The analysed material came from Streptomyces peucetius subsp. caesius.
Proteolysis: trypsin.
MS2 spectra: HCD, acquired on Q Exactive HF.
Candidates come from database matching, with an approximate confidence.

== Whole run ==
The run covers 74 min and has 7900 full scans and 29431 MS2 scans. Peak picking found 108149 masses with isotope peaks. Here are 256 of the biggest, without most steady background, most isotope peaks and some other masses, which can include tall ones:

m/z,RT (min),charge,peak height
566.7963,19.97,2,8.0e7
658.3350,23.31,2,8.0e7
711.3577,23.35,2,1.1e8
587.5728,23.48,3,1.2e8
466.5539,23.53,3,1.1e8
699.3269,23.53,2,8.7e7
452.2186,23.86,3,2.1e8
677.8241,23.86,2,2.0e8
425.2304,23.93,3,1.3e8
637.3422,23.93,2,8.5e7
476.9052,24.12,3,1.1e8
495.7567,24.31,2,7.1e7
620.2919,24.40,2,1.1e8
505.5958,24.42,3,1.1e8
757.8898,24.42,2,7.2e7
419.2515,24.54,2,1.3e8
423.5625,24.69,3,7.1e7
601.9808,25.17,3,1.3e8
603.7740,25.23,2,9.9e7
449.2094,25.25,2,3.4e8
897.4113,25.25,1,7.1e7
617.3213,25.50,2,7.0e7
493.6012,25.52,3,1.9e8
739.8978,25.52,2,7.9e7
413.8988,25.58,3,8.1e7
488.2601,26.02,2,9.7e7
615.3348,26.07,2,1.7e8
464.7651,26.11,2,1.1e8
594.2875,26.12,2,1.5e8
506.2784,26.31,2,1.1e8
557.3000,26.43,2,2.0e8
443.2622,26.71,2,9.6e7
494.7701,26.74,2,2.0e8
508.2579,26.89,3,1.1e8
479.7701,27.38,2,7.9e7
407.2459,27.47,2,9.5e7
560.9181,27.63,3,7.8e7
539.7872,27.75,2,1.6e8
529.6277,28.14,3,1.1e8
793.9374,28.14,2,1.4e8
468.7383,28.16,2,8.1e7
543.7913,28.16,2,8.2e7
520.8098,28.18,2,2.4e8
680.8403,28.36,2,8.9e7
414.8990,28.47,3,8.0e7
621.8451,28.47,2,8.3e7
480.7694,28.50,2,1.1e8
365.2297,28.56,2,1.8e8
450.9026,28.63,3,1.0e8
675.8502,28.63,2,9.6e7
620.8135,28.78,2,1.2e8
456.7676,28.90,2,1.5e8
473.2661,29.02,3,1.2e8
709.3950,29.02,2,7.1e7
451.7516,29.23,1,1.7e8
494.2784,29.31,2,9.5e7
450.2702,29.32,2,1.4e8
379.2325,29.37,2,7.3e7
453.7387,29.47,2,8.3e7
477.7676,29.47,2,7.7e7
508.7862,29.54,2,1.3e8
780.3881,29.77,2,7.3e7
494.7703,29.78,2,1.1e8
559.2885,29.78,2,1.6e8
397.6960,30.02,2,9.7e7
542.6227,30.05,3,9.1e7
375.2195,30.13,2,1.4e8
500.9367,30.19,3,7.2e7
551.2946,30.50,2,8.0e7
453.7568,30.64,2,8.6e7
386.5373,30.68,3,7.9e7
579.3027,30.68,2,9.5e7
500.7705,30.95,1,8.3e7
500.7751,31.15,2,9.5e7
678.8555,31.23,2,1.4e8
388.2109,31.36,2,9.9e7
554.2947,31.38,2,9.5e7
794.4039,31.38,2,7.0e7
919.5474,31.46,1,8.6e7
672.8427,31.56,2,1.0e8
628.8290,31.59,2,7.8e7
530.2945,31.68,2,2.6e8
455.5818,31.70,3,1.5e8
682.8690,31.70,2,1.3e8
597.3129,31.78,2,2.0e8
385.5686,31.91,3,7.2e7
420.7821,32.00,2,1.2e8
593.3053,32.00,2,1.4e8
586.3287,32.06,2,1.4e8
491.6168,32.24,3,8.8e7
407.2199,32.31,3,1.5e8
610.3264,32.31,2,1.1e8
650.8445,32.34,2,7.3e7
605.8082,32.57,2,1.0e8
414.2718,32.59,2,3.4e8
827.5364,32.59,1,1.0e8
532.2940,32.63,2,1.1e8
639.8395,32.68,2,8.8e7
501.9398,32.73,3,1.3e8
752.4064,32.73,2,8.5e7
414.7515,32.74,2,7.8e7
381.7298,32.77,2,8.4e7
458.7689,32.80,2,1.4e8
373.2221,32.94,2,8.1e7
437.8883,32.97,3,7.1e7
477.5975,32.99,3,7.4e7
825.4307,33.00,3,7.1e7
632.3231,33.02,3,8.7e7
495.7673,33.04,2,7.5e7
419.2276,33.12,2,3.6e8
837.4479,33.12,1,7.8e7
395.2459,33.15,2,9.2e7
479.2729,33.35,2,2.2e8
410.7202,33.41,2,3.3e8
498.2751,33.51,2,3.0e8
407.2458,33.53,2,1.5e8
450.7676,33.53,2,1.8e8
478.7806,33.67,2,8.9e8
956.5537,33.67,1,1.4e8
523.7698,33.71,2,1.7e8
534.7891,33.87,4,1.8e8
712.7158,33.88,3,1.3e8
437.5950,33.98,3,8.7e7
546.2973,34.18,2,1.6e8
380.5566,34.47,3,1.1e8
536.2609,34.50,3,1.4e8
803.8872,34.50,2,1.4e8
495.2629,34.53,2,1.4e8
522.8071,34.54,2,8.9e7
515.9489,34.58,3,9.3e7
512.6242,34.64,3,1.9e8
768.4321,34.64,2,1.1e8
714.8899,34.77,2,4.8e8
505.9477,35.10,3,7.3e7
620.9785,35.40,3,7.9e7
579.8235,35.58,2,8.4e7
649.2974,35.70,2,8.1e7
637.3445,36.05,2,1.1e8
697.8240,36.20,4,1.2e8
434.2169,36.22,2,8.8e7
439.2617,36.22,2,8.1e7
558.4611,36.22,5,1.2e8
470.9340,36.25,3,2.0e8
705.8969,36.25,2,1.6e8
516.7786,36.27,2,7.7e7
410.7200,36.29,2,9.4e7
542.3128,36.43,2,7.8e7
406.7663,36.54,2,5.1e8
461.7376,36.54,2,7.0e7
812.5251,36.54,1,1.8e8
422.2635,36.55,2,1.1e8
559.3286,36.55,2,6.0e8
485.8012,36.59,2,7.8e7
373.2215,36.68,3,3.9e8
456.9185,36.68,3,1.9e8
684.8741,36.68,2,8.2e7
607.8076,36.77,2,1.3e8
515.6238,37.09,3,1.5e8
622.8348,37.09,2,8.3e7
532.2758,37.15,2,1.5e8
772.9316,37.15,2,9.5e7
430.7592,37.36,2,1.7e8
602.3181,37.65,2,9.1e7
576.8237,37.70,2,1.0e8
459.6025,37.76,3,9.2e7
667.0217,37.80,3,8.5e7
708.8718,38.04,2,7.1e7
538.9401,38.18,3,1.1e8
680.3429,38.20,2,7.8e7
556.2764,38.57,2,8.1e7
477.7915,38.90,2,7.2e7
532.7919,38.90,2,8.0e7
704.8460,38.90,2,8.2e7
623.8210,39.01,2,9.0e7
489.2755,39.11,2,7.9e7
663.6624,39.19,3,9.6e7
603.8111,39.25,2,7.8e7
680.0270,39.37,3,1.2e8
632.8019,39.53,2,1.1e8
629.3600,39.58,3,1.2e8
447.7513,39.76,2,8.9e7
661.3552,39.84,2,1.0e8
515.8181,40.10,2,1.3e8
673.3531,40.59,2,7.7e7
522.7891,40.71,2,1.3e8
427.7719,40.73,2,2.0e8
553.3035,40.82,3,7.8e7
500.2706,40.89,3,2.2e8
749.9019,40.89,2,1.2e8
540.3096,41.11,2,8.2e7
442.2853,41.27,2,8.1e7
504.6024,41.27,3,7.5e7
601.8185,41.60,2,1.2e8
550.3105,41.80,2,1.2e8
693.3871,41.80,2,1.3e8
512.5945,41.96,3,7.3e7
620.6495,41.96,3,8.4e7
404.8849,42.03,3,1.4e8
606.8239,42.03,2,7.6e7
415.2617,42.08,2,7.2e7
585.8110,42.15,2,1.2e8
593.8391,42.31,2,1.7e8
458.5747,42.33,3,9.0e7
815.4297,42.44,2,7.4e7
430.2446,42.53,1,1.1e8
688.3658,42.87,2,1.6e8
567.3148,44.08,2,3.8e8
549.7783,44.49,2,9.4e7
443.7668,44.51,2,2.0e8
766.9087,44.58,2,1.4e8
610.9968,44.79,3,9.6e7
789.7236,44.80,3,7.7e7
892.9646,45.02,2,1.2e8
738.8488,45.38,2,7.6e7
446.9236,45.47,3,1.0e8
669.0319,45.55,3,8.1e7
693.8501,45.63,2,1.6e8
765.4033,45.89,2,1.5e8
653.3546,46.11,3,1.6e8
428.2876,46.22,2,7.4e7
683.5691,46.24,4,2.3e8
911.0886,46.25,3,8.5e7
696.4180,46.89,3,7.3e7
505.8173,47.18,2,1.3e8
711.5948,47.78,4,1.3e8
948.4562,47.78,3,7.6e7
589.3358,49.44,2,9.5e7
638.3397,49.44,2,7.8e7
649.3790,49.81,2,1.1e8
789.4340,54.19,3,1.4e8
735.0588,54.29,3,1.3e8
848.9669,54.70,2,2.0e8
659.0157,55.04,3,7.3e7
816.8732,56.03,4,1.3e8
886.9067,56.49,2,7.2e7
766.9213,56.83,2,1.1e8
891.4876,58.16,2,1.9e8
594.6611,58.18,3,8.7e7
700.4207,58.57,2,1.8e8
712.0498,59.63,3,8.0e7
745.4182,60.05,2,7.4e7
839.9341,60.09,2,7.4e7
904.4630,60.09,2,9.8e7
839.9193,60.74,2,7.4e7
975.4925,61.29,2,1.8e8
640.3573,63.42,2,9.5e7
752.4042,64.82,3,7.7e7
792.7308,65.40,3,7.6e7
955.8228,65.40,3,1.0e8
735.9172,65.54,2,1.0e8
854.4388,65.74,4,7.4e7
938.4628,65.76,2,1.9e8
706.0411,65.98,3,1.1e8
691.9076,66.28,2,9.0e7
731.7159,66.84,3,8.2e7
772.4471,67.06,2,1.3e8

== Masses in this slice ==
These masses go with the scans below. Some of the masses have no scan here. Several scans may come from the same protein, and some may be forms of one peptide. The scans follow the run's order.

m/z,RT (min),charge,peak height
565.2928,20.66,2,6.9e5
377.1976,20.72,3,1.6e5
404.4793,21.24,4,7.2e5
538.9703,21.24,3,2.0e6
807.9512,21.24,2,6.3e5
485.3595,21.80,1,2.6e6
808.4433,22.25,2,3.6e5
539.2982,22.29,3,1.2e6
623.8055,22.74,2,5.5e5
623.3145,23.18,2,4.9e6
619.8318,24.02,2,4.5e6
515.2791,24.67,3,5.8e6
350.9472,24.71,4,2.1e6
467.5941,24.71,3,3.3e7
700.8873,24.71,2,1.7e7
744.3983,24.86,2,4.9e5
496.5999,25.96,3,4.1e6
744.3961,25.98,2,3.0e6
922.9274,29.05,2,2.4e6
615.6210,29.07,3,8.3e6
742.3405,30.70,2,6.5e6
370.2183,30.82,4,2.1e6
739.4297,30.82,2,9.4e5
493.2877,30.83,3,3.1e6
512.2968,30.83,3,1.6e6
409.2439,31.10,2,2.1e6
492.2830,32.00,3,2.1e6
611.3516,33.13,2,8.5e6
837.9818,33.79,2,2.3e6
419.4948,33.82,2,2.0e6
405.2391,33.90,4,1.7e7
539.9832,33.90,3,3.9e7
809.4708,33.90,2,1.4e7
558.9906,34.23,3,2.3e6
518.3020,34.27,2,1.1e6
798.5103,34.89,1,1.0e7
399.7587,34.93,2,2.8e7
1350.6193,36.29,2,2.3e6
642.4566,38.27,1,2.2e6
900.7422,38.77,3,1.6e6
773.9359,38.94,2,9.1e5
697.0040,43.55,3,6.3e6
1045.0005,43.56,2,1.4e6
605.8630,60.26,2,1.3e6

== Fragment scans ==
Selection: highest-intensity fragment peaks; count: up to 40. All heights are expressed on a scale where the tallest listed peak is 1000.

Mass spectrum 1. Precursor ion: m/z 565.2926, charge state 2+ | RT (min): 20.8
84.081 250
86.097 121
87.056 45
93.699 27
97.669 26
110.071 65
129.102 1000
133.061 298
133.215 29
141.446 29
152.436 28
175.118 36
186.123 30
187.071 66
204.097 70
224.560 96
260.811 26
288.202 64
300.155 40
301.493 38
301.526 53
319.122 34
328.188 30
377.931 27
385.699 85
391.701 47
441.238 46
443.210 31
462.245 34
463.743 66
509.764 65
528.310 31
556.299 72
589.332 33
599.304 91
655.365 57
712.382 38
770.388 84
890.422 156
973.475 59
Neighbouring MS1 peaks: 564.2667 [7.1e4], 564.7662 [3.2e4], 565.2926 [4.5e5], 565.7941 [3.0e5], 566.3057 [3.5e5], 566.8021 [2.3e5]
Identified fragments: [(133.061, "y1+ +N"), (204.097, "y2+ +A"), (319.122, "y3+ +D"), (973.475, "y9+"), (462.245, "b4+"), (599.304, "b5+ +H"), (300.155, "b5++"), (712.382, "b6+ +L"), (463.743, "b8++ +VD"), (187.071, "y2-NH3+"), (129.102, "a1+"), (328.188, "LVD internal"), (556.299, "PAHHL internal"), (655.365, "PAHHLV internal"), (86.097, "imm L/I"), (87.056, "imm N"), (110.071, "imm H")]
Leading candidate: (+57.02)-VPAHHLVDAN - high, 90%

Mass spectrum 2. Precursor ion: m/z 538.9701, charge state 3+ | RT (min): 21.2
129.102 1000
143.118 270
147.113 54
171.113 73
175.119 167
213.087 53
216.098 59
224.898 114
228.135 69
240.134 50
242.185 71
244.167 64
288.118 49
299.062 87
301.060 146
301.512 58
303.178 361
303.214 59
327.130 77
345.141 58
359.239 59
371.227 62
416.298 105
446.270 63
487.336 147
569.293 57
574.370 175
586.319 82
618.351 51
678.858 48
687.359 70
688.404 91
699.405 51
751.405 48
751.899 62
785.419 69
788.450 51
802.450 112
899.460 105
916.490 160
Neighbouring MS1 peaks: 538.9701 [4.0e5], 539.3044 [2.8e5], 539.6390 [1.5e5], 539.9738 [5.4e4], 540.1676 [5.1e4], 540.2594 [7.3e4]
Identified fragments: [(147.113, "y1+ +K"), (303.214, "y2+ +R"), (416.298, "y3+ +L"), (487.336, "y4+ +A"), (244.167, "y4++"), (574.370, "y5+ +S"), (688.404, "y6+ +N"), (802.450, "y7+ +N"), (916.490, "y8+ +N"), (687.359, "y12++"), (751.405, "y13++ +K"), (242.185, "b2+ +LK"), (371.227, "b3+ +E"), (586.319, "b5+ +TN"), (699.405, "b6+ +L"), (129.102, "y1-H2O+"), (785.419, "y7-NH3+"), (899.460, "y8-NH3+"), (678.858, "y12-NH3++"), (569.293, "b5-NH3+"), (327.130, "ETN-H2O internal"), (345.141, "ETN internal")]
Leading candidate: LKETNLNNNSALRK - very high, 99%

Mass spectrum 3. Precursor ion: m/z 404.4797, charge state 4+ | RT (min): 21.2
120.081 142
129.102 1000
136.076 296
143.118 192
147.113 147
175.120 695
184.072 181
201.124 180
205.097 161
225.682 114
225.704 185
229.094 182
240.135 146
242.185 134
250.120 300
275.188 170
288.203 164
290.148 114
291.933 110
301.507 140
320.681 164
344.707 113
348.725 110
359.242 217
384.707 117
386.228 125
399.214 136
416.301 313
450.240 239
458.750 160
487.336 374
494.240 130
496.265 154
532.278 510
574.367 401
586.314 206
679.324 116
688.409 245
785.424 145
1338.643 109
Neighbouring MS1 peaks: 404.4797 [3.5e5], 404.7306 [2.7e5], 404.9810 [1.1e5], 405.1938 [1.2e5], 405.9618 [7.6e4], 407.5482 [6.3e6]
Same neutral mass as scan 2, in a different charge state and at about the same time. The peaks in common include that scan's b2+, b5+, y1+, y3+, y4+, y5+ and y6+.
Identified fragments: [(147.113, "y1+ +K"), (416.301, "y3+ +LR"), (487.336, "y4+ +A"), (574.367, "y5+ +S"), (688.409, "y6+ +N"), (344.707, "y6++"), (458.750, "y8++ +NN"), (242.185, "b2+ +LK"), (586.314, "b5+ +ETN"), (129.102, "y1-H2O+"), (785.424, "y7-NH3+"), (450.240, "y8-NH3++")]
Leading candidate: LKETNLNNNSALRK - very high, 99%

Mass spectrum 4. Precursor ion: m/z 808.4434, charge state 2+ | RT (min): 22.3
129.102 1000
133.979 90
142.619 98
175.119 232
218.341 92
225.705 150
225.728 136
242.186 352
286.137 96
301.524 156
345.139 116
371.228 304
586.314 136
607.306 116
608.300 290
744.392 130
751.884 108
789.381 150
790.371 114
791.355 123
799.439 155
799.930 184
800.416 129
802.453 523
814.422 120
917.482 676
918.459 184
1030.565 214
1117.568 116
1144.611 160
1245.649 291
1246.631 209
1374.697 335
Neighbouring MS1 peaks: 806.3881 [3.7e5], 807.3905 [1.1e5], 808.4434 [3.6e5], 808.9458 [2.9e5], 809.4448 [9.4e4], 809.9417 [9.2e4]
Against scan 2, this peptide measures about 0.98 Da heavier. Shared peaks include that scan's b2+, b3+, b5+ and y7+. Moved by the same mass: scan 2's y8+ to 917.482.
Identified fragments: [(802.453, "y7+"), (917.482, "y8+ +N(+0.98)"), (1030.565, "y9+ +L"), (1144.611, "y10+ +N"), (1245.649, "y11+ +T"), (1374.697, "y12+ +E"), (242.186, "b2+ +LK"), (371.228, "b3+ +E"), (586.314, "b5+ +TN"), (814.422, "b7+ +LN(+0.98)"), (129.102, "y1-H2O+"), (799.439, "precursor-H2O++"), (799.930, "precursor-NH3++"), (345.139, "ETN internal")]
Leading candidate: LKETNLN(+0.98)NNSALRK - high, 90%

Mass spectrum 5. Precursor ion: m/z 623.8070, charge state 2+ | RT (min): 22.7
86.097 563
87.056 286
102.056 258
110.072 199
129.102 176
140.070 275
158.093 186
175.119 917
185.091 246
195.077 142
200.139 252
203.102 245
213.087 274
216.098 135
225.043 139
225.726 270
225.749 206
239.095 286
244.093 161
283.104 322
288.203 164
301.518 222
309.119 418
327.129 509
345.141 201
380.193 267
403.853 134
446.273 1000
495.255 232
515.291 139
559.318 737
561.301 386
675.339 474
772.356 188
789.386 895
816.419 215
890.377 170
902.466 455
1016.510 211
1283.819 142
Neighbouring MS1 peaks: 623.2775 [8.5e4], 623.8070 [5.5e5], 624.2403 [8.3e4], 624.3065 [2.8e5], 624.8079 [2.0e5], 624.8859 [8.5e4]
Identified fragments: [(175.119, "y1+ +R"), (288.203, "y2+ +L"), (446.273, "y4+ +SA"), (561.301, "y5+ +N(+0.98)"), (675.339, "y6+ +N"), (789.386, "y7+ +N"), (902.466, "y8+ +L"), (1016.510, "y9+ +N"), (345.141, "b3+ +ETN"), (158.093, "y1-NH3+"), (772.356, "y7-NH3+"), (213.087, "b2-H2O+"), (327.129, "b3-H2O+"), (102.056, "a1+"), (203.102, "a2+"), (216.098, "TN internal"), (86.097, "imm L/I"), (87.056, "imm N")]
Leading candidate: ETNLNNN(+0.98)SALR - very high, 99%

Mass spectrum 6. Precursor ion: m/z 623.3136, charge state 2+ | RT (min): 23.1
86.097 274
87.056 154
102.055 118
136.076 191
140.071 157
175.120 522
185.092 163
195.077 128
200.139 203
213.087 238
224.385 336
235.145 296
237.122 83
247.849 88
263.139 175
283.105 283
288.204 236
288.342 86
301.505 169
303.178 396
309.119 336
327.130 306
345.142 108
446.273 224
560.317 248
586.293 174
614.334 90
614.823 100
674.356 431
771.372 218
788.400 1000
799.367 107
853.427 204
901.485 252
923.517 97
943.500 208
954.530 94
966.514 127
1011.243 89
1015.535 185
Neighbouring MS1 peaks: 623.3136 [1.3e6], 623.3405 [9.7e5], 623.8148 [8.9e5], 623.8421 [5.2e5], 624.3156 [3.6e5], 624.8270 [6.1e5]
Relative to scan 5, the neutral mass is about 0.99 Da lighter. Shared peaks include scan 5's b3+, y1+, y2+ and y4+. Moved by the same mass: scan 5's y5+ to 560.317, y6+ to 674.356, y7+ to 788.400, y8+ to 901.485, y9+ to 1015.535.
Identified fragments: [(175.120, "y1+ +R"), (288.204, "y2+ +L"), (446.273, "y4+ +SA"), (560.317, "y5+ +N"), (674.356, "y6+ +N"), (788.400, "y7+ +N"), (901.485, "y8+ +L"), (1015.535, "y9+ +N"), (345.142, "b3+ +ETN"), (771.372, "y7-NH3+"), (213.087, "b2-H2O+"), (327.130, "b3-H2O+"), (102.055, "a1+"), (86.097, "imm L/I"), (87.056, "imm N")]
Leading candidate: ETNLNNNSALR - very high, 99%

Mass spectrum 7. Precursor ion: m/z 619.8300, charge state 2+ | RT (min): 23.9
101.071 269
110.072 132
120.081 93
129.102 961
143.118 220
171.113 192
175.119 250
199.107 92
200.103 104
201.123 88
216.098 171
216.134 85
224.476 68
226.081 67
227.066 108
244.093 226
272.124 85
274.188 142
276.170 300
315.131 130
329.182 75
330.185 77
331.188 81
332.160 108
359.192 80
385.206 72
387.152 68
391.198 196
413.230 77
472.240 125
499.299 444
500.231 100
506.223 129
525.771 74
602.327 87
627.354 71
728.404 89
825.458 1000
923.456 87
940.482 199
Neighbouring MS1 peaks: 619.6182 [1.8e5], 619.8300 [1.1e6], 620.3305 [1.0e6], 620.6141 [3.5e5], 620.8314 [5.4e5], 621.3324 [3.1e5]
Identified fragments: [(175.119, "y1+ +R"), (499.299, "y4+ +PNL"), (627.354, "y5+ +Q"), (728.404, "y6+ +T"), (825.458, "y7+ +P"), (413.230, "y7++"), (940.482, "y8+ +D"), (171.113, "b2+ +VA"), (923.456, "y8-NH3+"), (525.771, "y9-H2O++"), (143.118, "a2+"), (315.131, "AQD internal"), (101.071, "imm Q")]
Leading candidate: VAQDPTQPNLR - very high, 99%

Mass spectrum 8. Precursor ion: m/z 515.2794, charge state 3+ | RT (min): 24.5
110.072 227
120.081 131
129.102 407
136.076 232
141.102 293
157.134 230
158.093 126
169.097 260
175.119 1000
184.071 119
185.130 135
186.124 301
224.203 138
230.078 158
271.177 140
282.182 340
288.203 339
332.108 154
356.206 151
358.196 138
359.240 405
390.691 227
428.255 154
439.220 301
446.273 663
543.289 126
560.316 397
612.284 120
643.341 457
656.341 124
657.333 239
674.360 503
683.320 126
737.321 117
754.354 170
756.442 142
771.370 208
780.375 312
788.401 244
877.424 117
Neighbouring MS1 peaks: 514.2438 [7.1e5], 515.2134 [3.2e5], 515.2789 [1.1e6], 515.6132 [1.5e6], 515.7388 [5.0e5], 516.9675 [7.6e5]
Compared with scan 6, the neutral mass is about 298.20 Da heavier. Recurring here: that scan's y1+, y2+, y4+, y5+, y6+ and y7+. Shifted by that mass: scan 6's b3+ to 643.341 (b5+ here).
Identified fragments: [(175.119, "y1+ +R"), (288.203, "y2+ +L"), (359.240, "y3+ +A"), (446.273, "y4+ +S"), (560.316, "y5+ +N"), (674.360, "y6+ +N"), (788.401, "y7+ +N"), (428.255, "b3+ +(+57.02)-LKE"), (643.341, "b5+ +TN"), (158.093, "y1-NH3+"), (271.177, "y2-NH3+"), (543.289, "y5-NH3+"), (657.333, "y6-NH3+"), (771.370, "y7-NH3+"), (282.182, "b2-NH3+"), (141.102, "b2-H2O++"), (157.134, "AL-CO internal"), (185.130, "AL internal")]
Leading candidate: (+57.02)-LKETNLNNNSALR - moderate, 70% / none of these - very low, 30%

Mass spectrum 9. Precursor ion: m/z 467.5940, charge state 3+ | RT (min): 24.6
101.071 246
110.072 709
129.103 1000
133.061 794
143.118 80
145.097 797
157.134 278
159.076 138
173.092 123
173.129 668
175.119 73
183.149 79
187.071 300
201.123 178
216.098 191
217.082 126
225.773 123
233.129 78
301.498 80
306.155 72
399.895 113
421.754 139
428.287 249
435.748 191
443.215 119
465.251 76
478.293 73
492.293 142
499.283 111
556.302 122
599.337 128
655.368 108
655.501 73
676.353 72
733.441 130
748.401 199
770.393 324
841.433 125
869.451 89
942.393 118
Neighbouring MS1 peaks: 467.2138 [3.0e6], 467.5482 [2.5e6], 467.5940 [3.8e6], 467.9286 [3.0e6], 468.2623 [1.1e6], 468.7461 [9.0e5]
Against scan 1, the neutral mass is about 271.19 Da heavier. The peaks in common include that scan's y1+. Moved by the same mass, divided by the ion's charge: scan 1's b4+ to 733.441 (b7+ here), b5++ to 435.748 (b8++ here), b8++ to 599.337 (b11++ here).
Identified fragments: [(133.061, "y1+ +N"), (201.123, "b2+ +TV"), (428.287, "b4+ +KV"), (733.441, "b7+ +PAH"), (435.748, "b8++ +H"), (492.293, "b9++ +L"), (599.337, "b11++ +VD"), (187.071, "y2-NH3+"), (173.129, "a2+"), (306.155, "PAH internal"), (443.215, "PAHH internal"), (556.302, "PAHHL internal"), (655.368, "PAHHLV internal"), (110.072, "imm H")]
Leading candidate: TVKVPAHHLVDAN - very high, 99%

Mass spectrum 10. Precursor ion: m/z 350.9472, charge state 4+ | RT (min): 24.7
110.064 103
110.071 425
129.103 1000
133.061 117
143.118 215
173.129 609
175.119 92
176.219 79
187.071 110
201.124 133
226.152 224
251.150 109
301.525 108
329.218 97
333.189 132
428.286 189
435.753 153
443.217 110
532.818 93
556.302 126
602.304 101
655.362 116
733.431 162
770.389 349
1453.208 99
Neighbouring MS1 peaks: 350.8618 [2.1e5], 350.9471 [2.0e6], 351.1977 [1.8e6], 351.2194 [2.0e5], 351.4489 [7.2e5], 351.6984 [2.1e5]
Same neutral mass as scan 9, in a different charge state and at about the same time. Recurring here: scan 9's b2+, b4+, b7+, b8++ and y1+.
Identified fragments: [(133.061, "y1+ +N"), (201.124, "b2+ +TV"), (329.218, "b3+ +K"), (428.286, "b4+ +V"), (733.431, "b7+ +PAH"), (435.753, "b8++ +H"), (187.071, "y2-NH3+"), (532.818, "b10-H2O++"), (173.129, "a2+"), (251.150, "HL internal"), (443.217, "PAHH internal"), (556.302, "PAHHL internal"), (110.071, "imm H")]
Leading candidate: TVKVPAHHLVDAN - very high, 99%

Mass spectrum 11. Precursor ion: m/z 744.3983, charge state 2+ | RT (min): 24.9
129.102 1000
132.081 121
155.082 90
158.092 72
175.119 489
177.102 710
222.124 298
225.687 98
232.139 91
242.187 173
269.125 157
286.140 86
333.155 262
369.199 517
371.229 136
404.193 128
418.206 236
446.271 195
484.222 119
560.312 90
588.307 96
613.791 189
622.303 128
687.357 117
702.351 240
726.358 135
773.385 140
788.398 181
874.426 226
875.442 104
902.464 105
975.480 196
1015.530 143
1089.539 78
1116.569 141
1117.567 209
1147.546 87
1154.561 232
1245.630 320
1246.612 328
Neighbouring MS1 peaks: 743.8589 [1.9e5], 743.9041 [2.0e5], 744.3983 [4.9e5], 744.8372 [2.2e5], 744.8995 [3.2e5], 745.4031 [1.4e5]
Identified fragments: [(175.119, "y1+ +R"), (446.271, "y4+ +SAL"), (560.312, "y5+ +N"), (788.398, "y7+ +NN"), (1015.530, "y9+ +NL"), (1116.569, "y10+ +T"), (1245.630, "y11+ +E"), (687.357, "y12++ +K"), (242.187, "b2+ +LK"), (371.229, "b3+ +E"), (158.092, "y1-NH3+"), (1117.567, "y10+ iso1")]
Leading candidate: LKETNLNNNSALR at M+1 - moderate, 75% / none of these - very low, 25%

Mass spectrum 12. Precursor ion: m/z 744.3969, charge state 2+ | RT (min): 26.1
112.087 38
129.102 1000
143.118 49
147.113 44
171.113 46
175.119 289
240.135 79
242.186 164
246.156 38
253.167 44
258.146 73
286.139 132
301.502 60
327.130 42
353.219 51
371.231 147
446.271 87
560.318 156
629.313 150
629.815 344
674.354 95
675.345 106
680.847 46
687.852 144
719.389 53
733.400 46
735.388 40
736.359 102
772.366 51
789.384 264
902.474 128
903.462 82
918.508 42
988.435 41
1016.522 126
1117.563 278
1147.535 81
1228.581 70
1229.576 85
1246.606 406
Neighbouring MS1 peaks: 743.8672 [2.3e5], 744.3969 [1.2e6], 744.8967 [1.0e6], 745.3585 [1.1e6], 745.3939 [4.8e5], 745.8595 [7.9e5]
Compared with scan 4, this peptide measures about 128.09 Da lighter. The peaks in common include scan 4's b2+ and b3+. Shifted by that mass: that scan's y8+ to 789.384 (y7+ here), y9+ to 902.474 (y8+ here), y10+ to 1016.522 (y9+ here), y11+ to 1117.563 (y10+ here), y12+ to 1246.606 (y11+ here).
Identified fragments: [(175.119, "y1+ +R"), (446.271, "y4+ +SAL"), (560.318, "y5+ +N"), (675.345, "y6+ +N(+0.98)"), (789.384, "y7+ +N"), (902.474, "y8+ +L"), (1016.522, "y9+ +N"), (1117.563, "y10+ +T"), (1246.606, "y11+ +E"), (687.852, "y12++ +K"), (242.186, "b2+ +LK"), (371.231, "b3+ +E"), (772.366, "y7-NH3+"), (1228.581, "y11-H2O+"), (1229.576, "y11-NH3+"), (353.219, "b3-H2O+"), (735.388, "precursor-H2O++"), (240.135, "KE-H2O internal"), (258.146, "KE internal"), (112.087, "imm R-NH3")]
Leading candidate: LKETNLNN(+0.98)NSALR - high, 85% / LKETNLN(+0.98)NNSALR - very low, 10%
The site of the modification is ambiguous.

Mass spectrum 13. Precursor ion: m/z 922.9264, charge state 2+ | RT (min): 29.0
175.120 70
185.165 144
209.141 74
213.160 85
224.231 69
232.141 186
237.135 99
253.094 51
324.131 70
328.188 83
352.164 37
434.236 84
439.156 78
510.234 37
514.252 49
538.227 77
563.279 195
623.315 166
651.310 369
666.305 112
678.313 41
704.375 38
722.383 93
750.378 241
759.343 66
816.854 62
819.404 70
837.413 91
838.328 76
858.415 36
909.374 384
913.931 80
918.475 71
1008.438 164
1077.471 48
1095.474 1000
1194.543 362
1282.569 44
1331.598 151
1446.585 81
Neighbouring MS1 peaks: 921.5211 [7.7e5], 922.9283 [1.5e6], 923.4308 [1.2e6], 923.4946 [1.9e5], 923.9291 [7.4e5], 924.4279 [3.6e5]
Identified fragments: [(175.120, "y1+ +R"), (232.141, "y2+ +G"), (434.236, "y4+ +TT"), (563.279, "y5+ +E"), (678.313, "y6+ +D"), (838.328, "y7+ +C(+57.02)"), (909.374, "y8+ +A"), (1008.438, "y9+ +V"), (1095.474, "y10+ +S"), (1194.543, "y11+ +V"), (1331.598, "y12+ +H"), (666.305, "y12++"), (759.343, "y14++ +AD"), (816.854, "y15++ +D"), (213.160, "b2+ +LV"), (328.188, "b3+ +D"), (514.252, "b5+ +AD"), (651.310, "b6+ +H"), (750.378, "b7+ +V"), (837.413, "b8+ +S"), (1282.569, "b12+"), (1077.471, "y10-H2O+"), (819.404, "b8-H2O+"), (918.475, "b9-H2O+"), (185.165, "a2+"), (623.315, "a6+"), (722.383, "a7+"), (913.931, "precursor-H2O++"), (209.141, "HV-CO internal"), (237.135, "HV internal"), (253.094, "DH internal"), (324.131, "ADH internal"), (352.164, "DHV internal"), (439.156, "DADH internal")]
Leading candidate: LVDADHVSVAC(+57.02)DETTGR - very high, 99%

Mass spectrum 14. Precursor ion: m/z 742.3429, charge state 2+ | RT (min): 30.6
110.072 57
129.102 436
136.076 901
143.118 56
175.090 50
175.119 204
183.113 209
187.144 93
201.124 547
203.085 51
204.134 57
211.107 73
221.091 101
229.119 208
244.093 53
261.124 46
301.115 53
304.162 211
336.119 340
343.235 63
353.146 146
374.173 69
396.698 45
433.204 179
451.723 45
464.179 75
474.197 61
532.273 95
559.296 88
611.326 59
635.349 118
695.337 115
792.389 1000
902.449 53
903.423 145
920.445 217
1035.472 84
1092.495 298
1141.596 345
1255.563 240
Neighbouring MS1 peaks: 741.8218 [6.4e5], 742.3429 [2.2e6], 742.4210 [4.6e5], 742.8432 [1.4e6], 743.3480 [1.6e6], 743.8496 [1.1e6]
Identified fragments: [(175.119, "y1+ +R"), (304.162, "y2+ +E"), (433.204, "y3+ +E"), (532.273, "y4+ +V"), (695.337, "y5+ +Y"), (792.389, "y6+ +P"), (396.698, "y6++"), (920.445, "y7+ +Q"), (1035.472, "y8+ +D"), (1092.495, "y9+ +G"), (1255.563, "y10+ +Y"), (229.119, "b2+ +EV"), (903.423, "y7-NH3+"), (451.723, "y7-H2O++"), (211.107, "b2-H2O+"), (374.173, "b3-H2O+"), (201.124, "a2+"), (221.091, "YG internal"), (244.093, "DQ internal"), (261.124, "PY internal"), (301.115, "GDQ internal"), (336.119, "YGD internal"), (464.179, "YGDQ internal"), (136.076, "imm Y")]
Leading candidate: EVYGDQPYVEER - very high, 99%

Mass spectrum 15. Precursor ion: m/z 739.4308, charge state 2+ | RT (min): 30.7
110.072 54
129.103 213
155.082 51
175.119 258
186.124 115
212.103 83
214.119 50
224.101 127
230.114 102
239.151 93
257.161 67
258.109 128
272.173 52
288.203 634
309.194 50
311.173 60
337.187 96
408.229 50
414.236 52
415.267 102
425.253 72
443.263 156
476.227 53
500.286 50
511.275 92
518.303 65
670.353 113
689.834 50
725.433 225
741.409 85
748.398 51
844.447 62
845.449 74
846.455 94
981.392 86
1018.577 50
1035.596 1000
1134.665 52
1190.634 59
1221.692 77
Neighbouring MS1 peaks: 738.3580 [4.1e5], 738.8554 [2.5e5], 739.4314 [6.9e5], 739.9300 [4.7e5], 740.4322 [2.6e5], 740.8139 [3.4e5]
Identified fragments: [(175.119, "y1+ +R"), (288.203, "y2+ +L"), (500.286, "y4+ +PD"), (725.433, "y6+ +PK"), (1035.596, "y9+ +PNV"), (518.303, "y9++"), (1134.665, "y10+ +V"), (1221.692, "y11+ +S"), (186.124, "b2+ +GK"), (257.161, "b3+ +A"), (443.263, "b5+ +SV"), (1018.577, "y9-NH3+"), (239.151, "b3-H2O+"), (425.253, "b5-H2O+"), (415.267, "a5+"), (212.103, "PN internal"), (214.119, "NV internal"), (311.173, "VPN internal")]
Leading candidate: GKASVPNVPKPDLR - very high, 99%

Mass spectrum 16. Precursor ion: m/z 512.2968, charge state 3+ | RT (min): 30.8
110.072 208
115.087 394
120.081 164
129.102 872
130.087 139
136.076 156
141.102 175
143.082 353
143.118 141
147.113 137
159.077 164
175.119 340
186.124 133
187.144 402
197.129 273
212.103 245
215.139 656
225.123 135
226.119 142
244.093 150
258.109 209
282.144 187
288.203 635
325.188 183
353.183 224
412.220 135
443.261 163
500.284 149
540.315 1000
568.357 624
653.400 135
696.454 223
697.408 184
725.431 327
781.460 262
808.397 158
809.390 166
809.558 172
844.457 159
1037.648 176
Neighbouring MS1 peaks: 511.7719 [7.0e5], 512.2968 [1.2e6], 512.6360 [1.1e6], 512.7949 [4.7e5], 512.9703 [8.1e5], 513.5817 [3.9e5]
Identified fragments: none
Leading candidate: no confident match

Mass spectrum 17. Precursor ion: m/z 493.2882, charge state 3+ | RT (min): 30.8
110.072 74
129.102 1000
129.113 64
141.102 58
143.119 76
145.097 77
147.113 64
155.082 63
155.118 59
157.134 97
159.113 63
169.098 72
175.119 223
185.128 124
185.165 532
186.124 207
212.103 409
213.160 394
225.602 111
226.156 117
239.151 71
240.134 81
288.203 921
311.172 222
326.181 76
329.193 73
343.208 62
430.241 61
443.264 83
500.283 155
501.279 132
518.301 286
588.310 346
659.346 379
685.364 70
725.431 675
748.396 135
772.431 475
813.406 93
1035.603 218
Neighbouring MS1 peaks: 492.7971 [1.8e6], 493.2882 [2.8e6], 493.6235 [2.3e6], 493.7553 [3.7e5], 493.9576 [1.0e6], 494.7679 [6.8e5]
Same neutral mass as scan 15, at another charge and at about the same time. Shared peaks include scan 15's b2+, b5+, y1+, y2+, y4+, y6+, y9+ and y9++.
Identified fragments: [(175.119, "y1+ +R"), (288.203, "y2+ +L"), (500.283, "y4+ +PD"), (725.431, "y6+ +PK"), (1035.603, "y9+ +PNV"), (518.301, "y9++"), (186.124, "b2+ +GK"), (443.264, "b5+ +ASV"), (169.098, "b2-NH3+"), (239.151, "b3-H2O+"), (240.134, "b3-NH3+"), (326.181, "b4-H2O+"), (311.172, "VPN internal"), (129.113, "imm R")]
Leading candidate: GKASVPNVPKPDLR - high, 90%

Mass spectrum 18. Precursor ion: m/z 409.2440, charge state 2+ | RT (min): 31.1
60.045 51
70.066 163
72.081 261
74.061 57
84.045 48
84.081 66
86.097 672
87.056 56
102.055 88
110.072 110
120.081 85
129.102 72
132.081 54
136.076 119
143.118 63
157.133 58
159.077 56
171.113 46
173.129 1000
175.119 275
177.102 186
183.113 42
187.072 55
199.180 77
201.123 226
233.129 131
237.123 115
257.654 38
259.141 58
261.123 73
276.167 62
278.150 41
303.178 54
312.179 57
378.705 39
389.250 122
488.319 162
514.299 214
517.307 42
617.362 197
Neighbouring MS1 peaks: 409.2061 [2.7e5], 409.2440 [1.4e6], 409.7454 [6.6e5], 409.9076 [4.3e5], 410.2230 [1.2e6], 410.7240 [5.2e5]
Identified fragments: [(175.119, "y1+ +R"), (276.167, "y2+ +T"), (389.250, "y3+ +I"), (488.319, "y4+ +V"), (617.362, "y5+ +E"), (201.123, "b2+ +SL"), (259.141, "y2-NH3+"), (183.113, "b2-H2O+"), (60.045, "a1+"), (173.129, "a2+"), (72.081, "imm V"), (74.061, "imm T"), (84.045, "imm E-H2O"), (86.097, "imm L/I"), (102.055, "imm E")]
Leading candidate: SLEVITR - high, 85% / none of these - very low, 15%

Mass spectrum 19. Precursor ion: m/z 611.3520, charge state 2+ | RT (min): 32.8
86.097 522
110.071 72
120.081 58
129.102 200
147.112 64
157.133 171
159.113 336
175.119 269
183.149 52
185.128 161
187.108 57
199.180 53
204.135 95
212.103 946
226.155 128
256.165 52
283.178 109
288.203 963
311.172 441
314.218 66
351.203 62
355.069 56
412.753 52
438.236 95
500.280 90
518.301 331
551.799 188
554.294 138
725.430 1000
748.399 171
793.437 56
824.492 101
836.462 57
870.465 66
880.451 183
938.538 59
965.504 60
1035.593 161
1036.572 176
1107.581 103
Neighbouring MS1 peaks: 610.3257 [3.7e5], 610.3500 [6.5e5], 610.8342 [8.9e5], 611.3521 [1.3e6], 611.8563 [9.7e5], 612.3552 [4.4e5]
Against scan 17, the neutral mass is about 256.15 Da lighter. Shared peaks include that scan's y1+, y2+, y4+, y6+, y9+ and y9++. Moved by the same mass: that scan's b5+ to 187.108 (b2+ here).
Identified fragments: [(175.119, "y1+ +R"), (288.203, "y2+ +L"), (500.280, "y4+ +PD"), (725.430, "y6+ +PK"), (824.492, "y7+ +V"), (412.753, "y7++"), (938.538, "y8+ +N"), (1035.593, "y9+ +P"), (518.301, "y9++"), (187.108, "b2+ +SV"), (159.113, "a2+"), (256.165, "a3+"), (212.103, "PN internal"), (226.155, "PK internal"), (311.172, "VPN internal"), (438.236, "PKPD internal"), (86.097, "imm L/I")]
Leading candidate: SVPNVPKPDLR - very high, 99%

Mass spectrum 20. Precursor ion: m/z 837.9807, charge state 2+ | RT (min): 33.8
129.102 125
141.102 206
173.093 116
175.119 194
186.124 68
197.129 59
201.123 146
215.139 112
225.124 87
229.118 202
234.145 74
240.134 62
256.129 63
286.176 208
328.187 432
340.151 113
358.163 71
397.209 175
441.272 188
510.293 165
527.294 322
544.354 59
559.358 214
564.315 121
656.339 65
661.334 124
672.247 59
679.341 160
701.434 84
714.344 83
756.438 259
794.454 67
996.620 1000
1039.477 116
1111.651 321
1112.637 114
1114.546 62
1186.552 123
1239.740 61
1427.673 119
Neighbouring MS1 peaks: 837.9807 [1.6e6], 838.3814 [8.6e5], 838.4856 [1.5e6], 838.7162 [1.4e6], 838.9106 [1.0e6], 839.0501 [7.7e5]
Identified fragments: [(175.119, "y1+ +R"), (701.434, "y6+"), (996.620, "y9+ +PVV"), (1111.651, "y10+ +D"), (1239.740, "y11+ +K"), (564.315, "b4+"), (679.341, "b5+ +D"), (256.129, "b2-NH3+"), (661.334, "b5-H2O+")]
Leading candidate: K(+57.02)SYKDPVVATQIIR - very low, 20% / (+57.02)-KSYKDPVVATQIIR - very low, 15% / none of these - moderate, 65%
The site of the modification is ambiguous.

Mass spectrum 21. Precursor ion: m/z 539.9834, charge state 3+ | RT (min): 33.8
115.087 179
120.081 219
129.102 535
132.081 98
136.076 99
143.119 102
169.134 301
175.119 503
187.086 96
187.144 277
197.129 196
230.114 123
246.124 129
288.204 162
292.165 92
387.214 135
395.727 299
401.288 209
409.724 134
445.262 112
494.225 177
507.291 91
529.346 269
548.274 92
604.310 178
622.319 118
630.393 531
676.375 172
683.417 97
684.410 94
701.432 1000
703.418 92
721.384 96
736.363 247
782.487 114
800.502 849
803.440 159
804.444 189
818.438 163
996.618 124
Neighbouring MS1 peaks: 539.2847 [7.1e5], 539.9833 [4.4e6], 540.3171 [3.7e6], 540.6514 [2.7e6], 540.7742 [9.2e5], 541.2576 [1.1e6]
Identified fragments: [(175.119, "y1+ +R"), (288.204, "y2+ +I"), (401.288, "y3+ +I"), (529.346, "y4+ +Q"), (630.393, "y5+ +T"), (701.432, "y6+ +A"), (800.502, "y7+ +V"), (996.618, "y9+ +PV"), (507.291, "b4+"), (622.319, "b5+ +D"), (818.438, "b7+ +PV"), (409.724, "b7++"), (683.417, "y6-H2O+"), (684.410, "y6-NH3+"), (782.487, "y7-H2O+"), (604.310, "b5-H2O+"), (169.134, "PV-CO internal"), (197.129, "PV internal"), (230.114, "TQ internal"), (292.165, "YK internal"), (494.225, "SYKD internal"), (136.076, "imm Y")]
Leading candidate: KSYKDPVVATQIIR - very high, 99%

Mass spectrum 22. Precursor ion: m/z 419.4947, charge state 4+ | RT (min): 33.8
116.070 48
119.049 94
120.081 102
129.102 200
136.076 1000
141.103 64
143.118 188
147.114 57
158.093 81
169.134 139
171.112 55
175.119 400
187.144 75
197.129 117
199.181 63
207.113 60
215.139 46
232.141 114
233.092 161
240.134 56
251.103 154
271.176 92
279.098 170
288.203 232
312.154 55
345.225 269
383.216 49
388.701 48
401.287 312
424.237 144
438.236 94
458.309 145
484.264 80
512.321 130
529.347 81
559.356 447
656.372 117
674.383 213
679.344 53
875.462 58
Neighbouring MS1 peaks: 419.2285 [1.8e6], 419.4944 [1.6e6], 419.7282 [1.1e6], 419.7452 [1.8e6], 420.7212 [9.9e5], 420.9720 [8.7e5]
Identified fragments: [(175.119, "y1+ +R"), (288.203, "y2+ +I"), (401.287, "y3+ +I"), (529.347, "y4+ +Q"), (679.344, "b5+"), (388.701, "b6++ +P"), (875.462, "b7+ +V"), (438.236, "b7++"), (158.093, "y1-NH3+"), (271.176, "y2-NH3+"), (512.321, "y4-NH3+"), (143.118, "VA-CO internal"), (169.134, "PV-CO internal"), (171.112, "VA internal"), (197.129, "PV internal"), (233.092, "SY-H2O internal"), (251.103, "SY internal"), (312.154, "DPV internal"), (136.076, "imm Y")]
Leading candidate: KSYK(+57.02)DPVVATQIIR - low, 50% / (+57.02)-KSYKDPVVATQIIR - very low, 10% / KSYKD(+57.02)PVVATQIIR - very low, 10% / none of these - very low, 30%
The site of the modification is ambiguous.

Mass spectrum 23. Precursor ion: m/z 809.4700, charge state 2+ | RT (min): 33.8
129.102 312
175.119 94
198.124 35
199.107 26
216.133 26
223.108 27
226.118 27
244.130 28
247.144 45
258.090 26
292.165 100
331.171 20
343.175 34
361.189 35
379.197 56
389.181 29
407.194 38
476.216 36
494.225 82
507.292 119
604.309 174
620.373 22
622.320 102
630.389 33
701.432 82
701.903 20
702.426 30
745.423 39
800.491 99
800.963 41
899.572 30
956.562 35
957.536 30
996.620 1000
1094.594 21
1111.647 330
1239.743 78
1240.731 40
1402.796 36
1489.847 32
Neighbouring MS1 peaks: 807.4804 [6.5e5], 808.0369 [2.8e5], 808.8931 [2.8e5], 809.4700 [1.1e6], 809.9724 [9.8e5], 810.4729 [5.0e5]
The same neutral mass as scan 21, in a different charge state and at about the same time. Shared peaks include scan 21's b4+, b5+, y1+, y5+, y6+, y7+ and y9+.
Identified fragments: [(175.119, "y1+ +R"), (630.389, "y5+"), (701.432, "y6+ +A"), (800.491, "y7+ +V"), (899.572, "y8+ +V"), (996.620, "y9+ +P"), (1111.647, "y10+ +D"), (1239.743, "y11+ +K"), (620.373, "y11++"), (1402.796, "y12+ +Y"), (701.903, "y12++"), (1489.847, "y13+ +S"), (745.423, "y13++"), (216.133, "b2+ +KS"), (379.197, "b3+ +Y"), (507.292, "b4+ +K"), (622.320, "b5+ +D"), (198.124, "b2-H2O+"), (199.107, "b2-NH3+"), (361.189, "b3-H2O+"), (604.309, "b5-H2O+"), (800.963, "precursor-NH3++"), (244.130, "KD internal"), (292.165, "YK internal"), (407.194, "YKD internal"), (494.225, "SYKD internal")]
Leading candidate: KSYKDPVVATQIIR - very high, 99%

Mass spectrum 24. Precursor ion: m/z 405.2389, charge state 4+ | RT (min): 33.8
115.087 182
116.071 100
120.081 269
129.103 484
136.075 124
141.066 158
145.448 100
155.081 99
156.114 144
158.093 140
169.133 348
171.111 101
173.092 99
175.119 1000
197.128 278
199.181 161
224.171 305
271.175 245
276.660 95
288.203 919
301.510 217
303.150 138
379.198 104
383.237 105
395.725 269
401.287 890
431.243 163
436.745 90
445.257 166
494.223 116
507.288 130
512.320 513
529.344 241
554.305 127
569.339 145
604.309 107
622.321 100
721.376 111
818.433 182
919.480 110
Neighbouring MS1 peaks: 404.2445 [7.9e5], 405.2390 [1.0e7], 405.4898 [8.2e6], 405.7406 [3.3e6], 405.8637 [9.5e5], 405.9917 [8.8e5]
The same neutral mass as scan 23, in a different charge state and at about the same time. Recurring here: that scan's b3+, b4+, b5+ and y1+.
Identified fragments: [(175.119, "y1+ +R"), (288.203, "y2+ +I"), (401.287, "y3+ +I"), (529.344, "y4+ +Q"), (379.198, "b3+ +KSY"), (507.288, "b4+ +K"), (622.321, "b5+ +D"), (818.433, "b7+ +PV"), (158.093, "y1-NH3+"), (271.175, "y2-NH3+"), (512.320, "y4-NH3+"), (604.309, "b5-H2O+"), (303.150, "b5-NH3++"), (155.081, "AT-H2O internal"), (169.133, "PV-CO internal"), (171.111, "VA internal"), (173.092, "AT internal"), (197.128, "PV internal"), (494.223, "SYKD internal"), (136.075, "imm Y")]
Leading candidate: KSYKDPVVATQIIR - very high, 99%

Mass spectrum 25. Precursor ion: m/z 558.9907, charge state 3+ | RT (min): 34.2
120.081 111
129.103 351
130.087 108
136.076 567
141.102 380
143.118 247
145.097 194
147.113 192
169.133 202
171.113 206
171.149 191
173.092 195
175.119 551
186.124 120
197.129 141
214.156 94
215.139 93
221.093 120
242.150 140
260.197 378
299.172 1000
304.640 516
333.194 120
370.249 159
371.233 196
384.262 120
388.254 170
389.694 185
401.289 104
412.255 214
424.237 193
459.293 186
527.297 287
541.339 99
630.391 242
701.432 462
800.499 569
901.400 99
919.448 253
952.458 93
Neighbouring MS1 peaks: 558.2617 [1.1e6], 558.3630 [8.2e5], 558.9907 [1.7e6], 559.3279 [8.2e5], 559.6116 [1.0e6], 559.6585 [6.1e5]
Identified fragments: [(175.119, "y1+ +R"), (401.289, "y3+ +II"), (630.391, "y5+ +TQ"), (701.432, "y6+ +A"), (800.499, "y7+ +V"), (384.262, "y3-NH3+"), (371.233, "VVAT internal"), (136.076, "imm Y")]
Leading candidate: KSYK(+57.02)DPVVATQIIR - very low, 25% / K(+57.02)SYKDPVVATQIIR - very low, 10% / none of these - moderate, 65%
The site of the modification is ambiguous.

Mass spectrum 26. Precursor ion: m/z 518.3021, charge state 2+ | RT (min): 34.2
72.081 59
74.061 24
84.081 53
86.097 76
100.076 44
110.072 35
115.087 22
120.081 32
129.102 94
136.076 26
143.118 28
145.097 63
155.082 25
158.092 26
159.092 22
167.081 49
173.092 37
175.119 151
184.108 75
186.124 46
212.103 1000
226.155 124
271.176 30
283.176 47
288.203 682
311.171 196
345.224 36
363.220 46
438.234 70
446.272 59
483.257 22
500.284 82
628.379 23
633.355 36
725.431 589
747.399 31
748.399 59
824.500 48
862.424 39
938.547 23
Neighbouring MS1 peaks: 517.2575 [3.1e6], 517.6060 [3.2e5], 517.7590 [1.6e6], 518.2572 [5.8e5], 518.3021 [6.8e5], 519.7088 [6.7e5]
Relative to scan 19, this peptide measures about 186.10 Da lighter. Shared peaks include that scan's y1+, y2+, y4+, y6+, y7+ and y8+.
Identified fragments: [(175.119, "y1+ +R"), (288.203, "y2+ +L"), (500.284, "y4+ +PD"), (628.379, "y5+ +K"), (725.431, "y6+ +P"), (363.220, "y6++"), (824.500, "y7+ +V"), (938.547, "y8+ +N"), (212.103, "b2+ +PN"), (311.171, "b3+ +V"), (748.399, "b7+"), (158.092, "y1-NH3+"), (271.176, "y2-NH3+"), (483.257, "y4-NH3+"), (184.108, "a2+"), (283.176, "a3+"), (226.155, "PK internal"), (438.234, "PKPD internal"), (72.081, "imm V"), (84.081, "imm K-NH3"), (86.097, "imm L/I")]
Leading candidate: PNVPKPDLR - very high, 99%

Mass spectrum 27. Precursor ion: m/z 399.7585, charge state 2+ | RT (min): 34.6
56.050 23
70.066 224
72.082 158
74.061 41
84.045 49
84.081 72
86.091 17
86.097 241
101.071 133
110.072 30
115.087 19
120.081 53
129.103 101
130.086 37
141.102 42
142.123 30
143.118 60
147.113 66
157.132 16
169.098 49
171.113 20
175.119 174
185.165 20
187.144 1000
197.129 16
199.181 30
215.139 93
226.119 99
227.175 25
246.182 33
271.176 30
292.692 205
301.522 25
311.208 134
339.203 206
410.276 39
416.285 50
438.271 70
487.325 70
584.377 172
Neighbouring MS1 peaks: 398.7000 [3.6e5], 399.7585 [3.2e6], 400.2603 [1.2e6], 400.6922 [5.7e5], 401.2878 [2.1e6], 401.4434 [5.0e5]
Identified fragments: [(147.113, "y1+ +K"), (246.182, "y2+ +V"), (416.285, "y4+ +GL"), (487.325, "y5+ +A"), (584.377, "y6+ +P"), (292.692, "y6++"), (215.139, "b2+ +TL"), (129.103, "y1-H2O+"), (130.086, "y1-NH3+"), (197.129, "b2-H2O+"), (74.061, "a1+"), (187.144, "a2+"), (141.102, "PA-CO internal"), (143.118, "GL-CO internal"), (169.098, "PA internal"), (171.113, "GL internal"), (226.119, "PAG internal"), (339.203, "LPAG internal"), (438.271, "PAGLV internal"), (70.066, "imm P"), (72.082, "imm V"), (84.081, "imm K-NH3"), (86.097, "imm L/I")]
Leading candidate: TLPAGLVK - very high, 99%

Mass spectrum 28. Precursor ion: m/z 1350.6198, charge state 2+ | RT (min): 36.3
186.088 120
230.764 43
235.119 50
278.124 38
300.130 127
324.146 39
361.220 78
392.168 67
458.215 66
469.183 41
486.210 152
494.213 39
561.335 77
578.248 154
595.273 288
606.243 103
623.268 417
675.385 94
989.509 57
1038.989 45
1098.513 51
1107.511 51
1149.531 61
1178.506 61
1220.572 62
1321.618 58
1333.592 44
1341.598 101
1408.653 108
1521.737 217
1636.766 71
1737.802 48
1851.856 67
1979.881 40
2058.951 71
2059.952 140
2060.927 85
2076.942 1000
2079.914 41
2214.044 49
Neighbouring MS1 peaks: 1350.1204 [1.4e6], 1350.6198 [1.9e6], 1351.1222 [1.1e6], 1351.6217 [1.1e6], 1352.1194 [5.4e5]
Identified fragments: [(361.220, "y3+ +SVR"), (561.335, "y5+ +SI"), (675.385, "y6+ +N"), (989.509, "y9+ +GQE"), (1149.531, "y10+ +C(+57.02)"), (1220.572, "y11+ +A"), (1321.618, "y12+ +T"), (1408.653, "y13+ +S"), (1521.737, "y14+ +L"), (1636.766, "y15+ +D"), (1737.802, "y16+ +T"), (1851.856, "y17+ +N"), (2076.942, "y19+ +PQ"), (1038.989, "y19++"), (2214.044, "y20+ +H"), (1107.511, "y20++"), (186.088, "b2+ +NA"), (300.130, "b3+ +N"), (486.210, "b4+ +W"), (623.268, "b5+ +H"), (1178.506, "b10+"), (2058.951, "y19-H2O+"), (2059.952, "y19-NH3+"), (1098.513, "y20-H2O++"), (469.183, "b4-NH3+"), (606.243, "b5-NH3+"), (458.215, "a4+"), (595.273, "a5+"), (1341.598, "precursor-NH3++"), (235.119, "HP internal"), (324.146, "WH internal")]
Leading candidate: NANWHPQNTDLSTAC(+57.02)GQENSISVR at M+1 - high, 90%

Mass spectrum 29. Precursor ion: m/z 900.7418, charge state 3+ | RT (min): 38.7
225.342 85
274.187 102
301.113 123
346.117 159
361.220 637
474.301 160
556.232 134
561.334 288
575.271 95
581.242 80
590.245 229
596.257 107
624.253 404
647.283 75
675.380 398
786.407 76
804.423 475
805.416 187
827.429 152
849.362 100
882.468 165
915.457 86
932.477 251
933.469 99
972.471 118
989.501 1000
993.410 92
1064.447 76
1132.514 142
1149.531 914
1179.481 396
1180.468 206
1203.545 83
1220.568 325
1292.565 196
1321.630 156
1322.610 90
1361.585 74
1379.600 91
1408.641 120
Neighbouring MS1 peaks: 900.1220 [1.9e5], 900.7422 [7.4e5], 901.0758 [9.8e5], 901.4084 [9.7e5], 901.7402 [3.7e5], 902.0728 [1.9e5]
Identified fragments: [(274.187, "y2+ +VR"), (361.220, "y3+ +S"), (474.301, "y4+ +I"), (561.334, "y5+ +S"), (675.380, "y6+ +N"), (804.423, "y7+ +E"), (932.477, "y8+ +Q"), (989.501, "y9+ +G"), (1149.531, "y10+ +C(+57.02)"), (575.271, "y10++"), (1220.568, "y11+ +A"), (1321.630, "y12+ +T"), (1408.641, "y13+ +S"), (849.362, "b7+"), (1064.447, "b9+ +NT"), (1179.481, "b10+ +D"), (590.245, "b10++"), (1292.565, "b11+ +L"), (1379.600, "b12+ +S"), (786.407, "y7-H2O+"), (915.457, "y8-NH3+"), (972.471, "y9-NH3+"), (1132.514, "y10-NH3+"), (1203.545, "y11-NH3+"), (581.242, "b10-H2O++"), (1361.585, "b12-H2O+"), (346.117, "C(+57.02)GQ internal")]
Leading candidate: NANWHPENTDLSTAC(+57.02)GQENSISVR - very high, 99%

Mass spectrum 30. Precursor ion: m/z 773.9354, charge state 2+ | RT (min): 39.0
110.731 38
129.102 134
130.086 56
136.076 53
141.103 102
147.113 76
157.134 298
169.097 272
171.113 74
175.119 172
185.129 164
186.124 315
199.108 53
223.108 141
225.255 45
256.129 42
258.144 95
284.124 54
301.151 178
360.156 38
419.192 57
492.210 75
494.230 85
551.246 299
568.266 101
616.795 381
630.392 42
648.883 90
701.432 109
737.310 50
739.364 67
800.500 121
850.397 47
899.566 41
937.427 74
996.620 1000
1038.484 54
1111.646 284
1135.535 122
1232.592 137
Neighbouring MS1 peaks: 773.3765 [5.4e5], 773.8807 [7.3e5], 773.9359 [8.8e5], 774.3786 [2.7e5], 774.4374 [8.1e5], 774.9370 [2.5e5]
Against scan 23, the neutral mass is about 71.07 Da lighter. Recurring here: scan 23's y1+, y5+, y6+, y7+, y8+, y9+ and y10+. Moved by the same mass: scan 23's b5+ to 551.246 (b4+ here).
Identified fragments: [(175.119, "y1+ +R"), (630.392, "y5+"), (701.432, "y6+ +A"), (800.500, "y7+ +V"), (899.566, "y8+ +V"), (996.620, "y9+ +P"), (1111.646, "y10+ +D"), (648.883, "y11++ +K(+57.02)"), (551.246, "b4+"), (419.192, "b3-NH3+"), (223.108, "a2+"), (171.113, "VA internal"), (301.151, "K(+57.02)D internal"), (136.076, "imm Y")]
Leading candidate: SYK(+57.02)DPVVATQIIR - moderate, 75% / (+57.02)-SYKDPVVATQIIR - very low, 15%
The site of the modification is ambiguous.

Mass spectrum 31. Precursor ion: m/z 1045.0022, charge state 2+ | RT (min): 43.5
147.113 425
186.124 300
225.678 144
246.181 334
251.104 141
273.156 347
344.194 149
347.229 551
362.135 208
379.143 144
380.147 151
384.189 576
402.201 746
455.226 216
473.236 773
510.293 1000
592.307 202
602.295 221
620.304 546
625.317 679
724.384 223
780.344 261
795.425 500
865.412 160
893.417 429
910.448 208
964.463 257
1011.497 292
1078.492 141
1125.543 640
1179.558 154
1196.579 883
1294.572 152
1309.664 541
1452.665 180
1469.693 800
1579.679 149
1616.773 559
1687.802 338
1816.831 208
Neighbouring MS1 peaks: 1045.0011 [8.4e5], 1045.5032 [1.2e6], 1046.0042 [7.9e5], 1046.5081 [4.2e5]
Identified fragments: [(147.113, "y1+ +K"), (246.181, "y2+ +V"), (347.229, "y3+ +T"), (510.293, "y4+ +Y"), (625.317, "y5+ +D"), (724.384, "y6+ +V"), (795.425, "y7+ +A"), (910.448, "y8+ +D"), (1011.497, "y9+ +T"), (1125.543, "y10+ +N"), (1196.579, "y11+ +A"), (1309.664, "y12+ +L"), (1469.693, "y13+ +C(+57.02)"), (1616.773, "y14+ +F"), (1687.802, "y15+ +A"), (1816.831, "y16+ +E"), (273.156, "b3+ +SGK"), (402.201, "b4+ +E"), (473.236, "b5+ +A"), (620.304, "b6+ +F"), (893.417, "b8+ +C(+57.02)L"), (964.463, "b9+ +A"), (1078.492, "b10+ +N"), (1294.572, "b12+ +TD"), (1452.665, "y13-NH3+"), (384.189, "b4-H2O+"), (455.226, "b5-H2O+"), (602.295, "b6-H2O+"), (592.307, "a6+"), (186.124, "GK internal"), (362.135, "DYT-H2O internal"), (379.143, "AFC(+57.02) internal"), (380.147, "DYT internal")]
Leading candidate: SGKEAFC(+57.02)LANTDAVDYTVK - very high, 99%

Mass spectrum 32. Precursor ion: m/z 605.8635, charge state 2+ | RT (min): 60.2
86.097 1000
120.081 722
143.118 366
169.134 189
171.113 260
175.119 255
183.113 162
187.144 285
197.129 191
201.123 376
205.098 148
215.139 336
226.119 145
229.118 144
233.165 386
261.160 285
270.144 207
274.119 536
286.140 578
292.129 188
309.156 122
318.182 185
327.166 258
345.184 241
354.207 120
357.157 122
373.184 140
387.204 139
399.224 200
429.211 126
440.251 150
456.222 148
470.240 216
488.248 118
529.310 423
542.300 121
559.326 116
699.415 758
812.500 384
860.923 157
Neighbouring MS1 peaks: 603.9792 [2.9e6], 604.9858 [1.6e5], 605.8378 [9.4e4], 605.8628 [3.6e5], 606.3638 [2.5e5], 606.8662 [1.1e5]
Identified fragments: [(175.119, "y1+ +R"), (529.310, "y5+"), (699.415, "y7+ +GL"), (812.500, "y8+ +L"), (171.113, "b2+ +GI"), (286.140, "b3+ +D"), (399.224, "b4+ +L"), (143.118, "a2+"), (86.097, "imm L/I")]
Leading candidate: GIDLLGLPVGTR - very high, 99%

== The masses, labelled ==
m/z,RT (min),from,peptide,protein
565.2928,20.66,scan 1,(+57.02)-VPAHHLVDAN,Lysyl oxidase family protein (A0ABY6IB94)
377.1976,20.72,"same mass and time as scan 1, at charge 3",(+57.02)-VPAHHLVDAN,Lysyl oxidase family protein (A0ABY6IB94)
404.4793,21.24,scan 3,LKETNLNNNSALRK,Lysyl oxidase family protein (A0ABY6IB94)
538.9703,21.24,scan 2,LKETNLNNNSALRK,Lysyl oxidase family protein (A0ABY6IB94)
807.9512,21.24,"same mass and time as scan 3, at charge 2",LKETNLNNNSALRK,Lysyl oxidase family protein (A0ABY6IB94)
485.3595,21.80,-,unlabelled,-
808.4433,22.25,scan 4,LKETNLN(+0.98)NNSALRK,Lysyl oxidase family protein (A0ABY6IB94)
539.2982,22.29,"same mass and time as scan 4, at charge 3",LKETNLN(+0.98)NNSALRK,Lysyl oxidase family protein (A0ABY6IB94)
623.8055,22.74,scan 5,ETNLNNN(+0.98)SALR,Lysyl oxidase family protein (A0ABY6IB94)
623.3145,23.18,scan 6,ETNLNNNSALR,Lysyl oxidase family protein (A0ABY6IB94)
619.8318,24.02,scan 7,VAQDPTQPNLR,MOSC domain-containing protein (A0ABY6IIN7)
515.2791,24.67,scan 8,(+57.02)-LKETNLNNNSALR (uncertain),"Lysyl oxidase family protein (A0ABY6IB94), if the peptide is right"
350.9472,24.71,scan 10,TVKVPAHHLVDAN,Lysyl oxidase family protein (A0ABY6IB94)
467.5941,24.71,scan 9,TVKVPAHHLVDAN,Lysyl oxidase family protein (A0ABY6IB94)
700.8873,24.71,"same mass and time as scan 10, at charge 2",TVKVPAHHLVDAN,Lysyl oxidase family protein (A0ABY6IB94)
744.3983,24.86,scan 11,LKETNLNNNSALR at M+1 (uncertain),"Lysyl oxidase family protein (A0ABY6IB94), if the peptide is right"
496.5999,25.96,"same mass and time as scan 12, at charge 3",LKETNLNN(+0.98)NSALR (site uncertain),Lysyl oxidase family protein (A0ABY6IB94)
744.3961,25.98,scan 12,LKETNLNN(+0.98)NSALR (site uncertain),Lysyl oxidase family protein (A0ABY6IB94)
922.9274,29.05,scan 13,LVDADHVSVAC(+57.02)DETTGR,-
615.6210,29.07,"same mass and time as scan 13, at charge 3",LVDADHVSVAC(+57.02)DETTGR,-
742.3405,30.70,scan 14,EVYGDQPYVEER,-
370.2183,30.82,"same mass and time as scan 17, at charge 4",GKASVPNVPKPDLR,Lysyl oxidase family protein (A0ABY6IB94)
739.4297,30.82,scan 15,GKASVPNVPKPDLR,Lysyl oxidase family protein (A0ABY6IB94)
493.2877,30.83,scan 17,GKASVPNVPKPDLR,Lysyl oxidase family protein (A0ABY6IB94)
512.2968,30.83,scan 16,unlabelled,-
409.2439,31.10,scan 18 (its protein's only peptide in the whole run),SLEVITR,lipA (rests on one peptide)
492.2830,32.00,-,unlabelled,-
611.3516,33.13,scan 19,SVPNVPKPDLR,Lysyl oxidase family protein (A0ABY6IB94)
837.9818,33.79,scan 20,K(+57.02)SYKDPVVATQIIR (only a guess),"Lysyl oxidase family protein (A0ABY6IB94), if the peptide is right"
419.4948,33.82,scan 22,KSYK(+57.02)DPVVATQIIR (only a guess),"Lysyl oxidase family protein (A0ABY6IB94), if the peptide is right"
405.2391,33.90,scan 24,KSYKDPVVATQIIR,Lysyl oxidase family protein (A0ABY6IB94)
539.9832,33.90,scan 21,KSYKDPVVATQIIR,Lysyl oxidase family protein (A0ABY6IB94)
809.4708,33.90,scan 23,KSYKDPVVATQIIR,Lysyl oxidase family protein (A0ABY6IB94)
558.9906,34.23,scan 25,KSYK(+57.02)DPVVATQIIR (only a guess),"Lysyl oxidase family protein (A0ABY6IB94), if the peptide is right"
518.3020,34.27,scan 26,PNVPKPDLR,Lysyl oxidase family protein (A0ABY6IB94)
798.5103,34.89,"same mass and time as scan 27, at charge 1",TLPAGLVK,Lysyl oxidase family protein (A0ABY6IB94)
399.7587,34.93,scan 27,TLPAGLVK,Lysyl oxidase family protein (A0ABY6IB94)
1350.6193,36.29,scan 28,NANWHPQNTDLSTAC(+57.02)GQENSISVR at M+1,-
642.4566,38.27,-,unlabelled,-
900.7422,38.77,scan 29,NANWHPENTDLSTAC(+57.02)GQENSISVR,Lysyl oxidase family protein (A0ABY6IB94)
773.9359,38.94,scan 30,SYK(+57.02)DPVVATQIIR (site uncertain),Lysyl oxidase family protein (A0ABY6IB94)
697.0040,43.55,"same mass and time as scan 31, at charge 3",SGKEAFC(+57.02)LANTDAVDYTVK,Lysyl oxidase family protein (A0ABY6IB94)
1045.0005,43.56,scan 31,SGKEAFC(+57.02)LANTDAVDYTVK,Lysyl oxidase family protein (A0ABY6IB94)
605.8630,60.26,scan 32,GIDLLGLPVGTR,MOSC domain-containing protein (A0ABY6IIN7)

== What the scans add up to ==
- Scans 1, 2, 3, 4, 5, 6, 9, 10, 12, 15, 17, 19, 21, 23, 24, 26, 27, 29, 30 and 31: 13 peptides of Lysyl oxidase family protein (OGH68_17655, A0ABY6IB94). These scans cover residues 84-97, 106-113, 340-353, 456-498, 540-553 and 564-576 of its 576 residues. Scans 8, 11, 20, 22 and 25 may belong here too.
- Scans 7 and 32: 2 peptides of MOSC domain-containing protein (OGH68_19910, A0ABY6IIN7). These scans cover residues 44-54 and 87-98 of its 176 residues.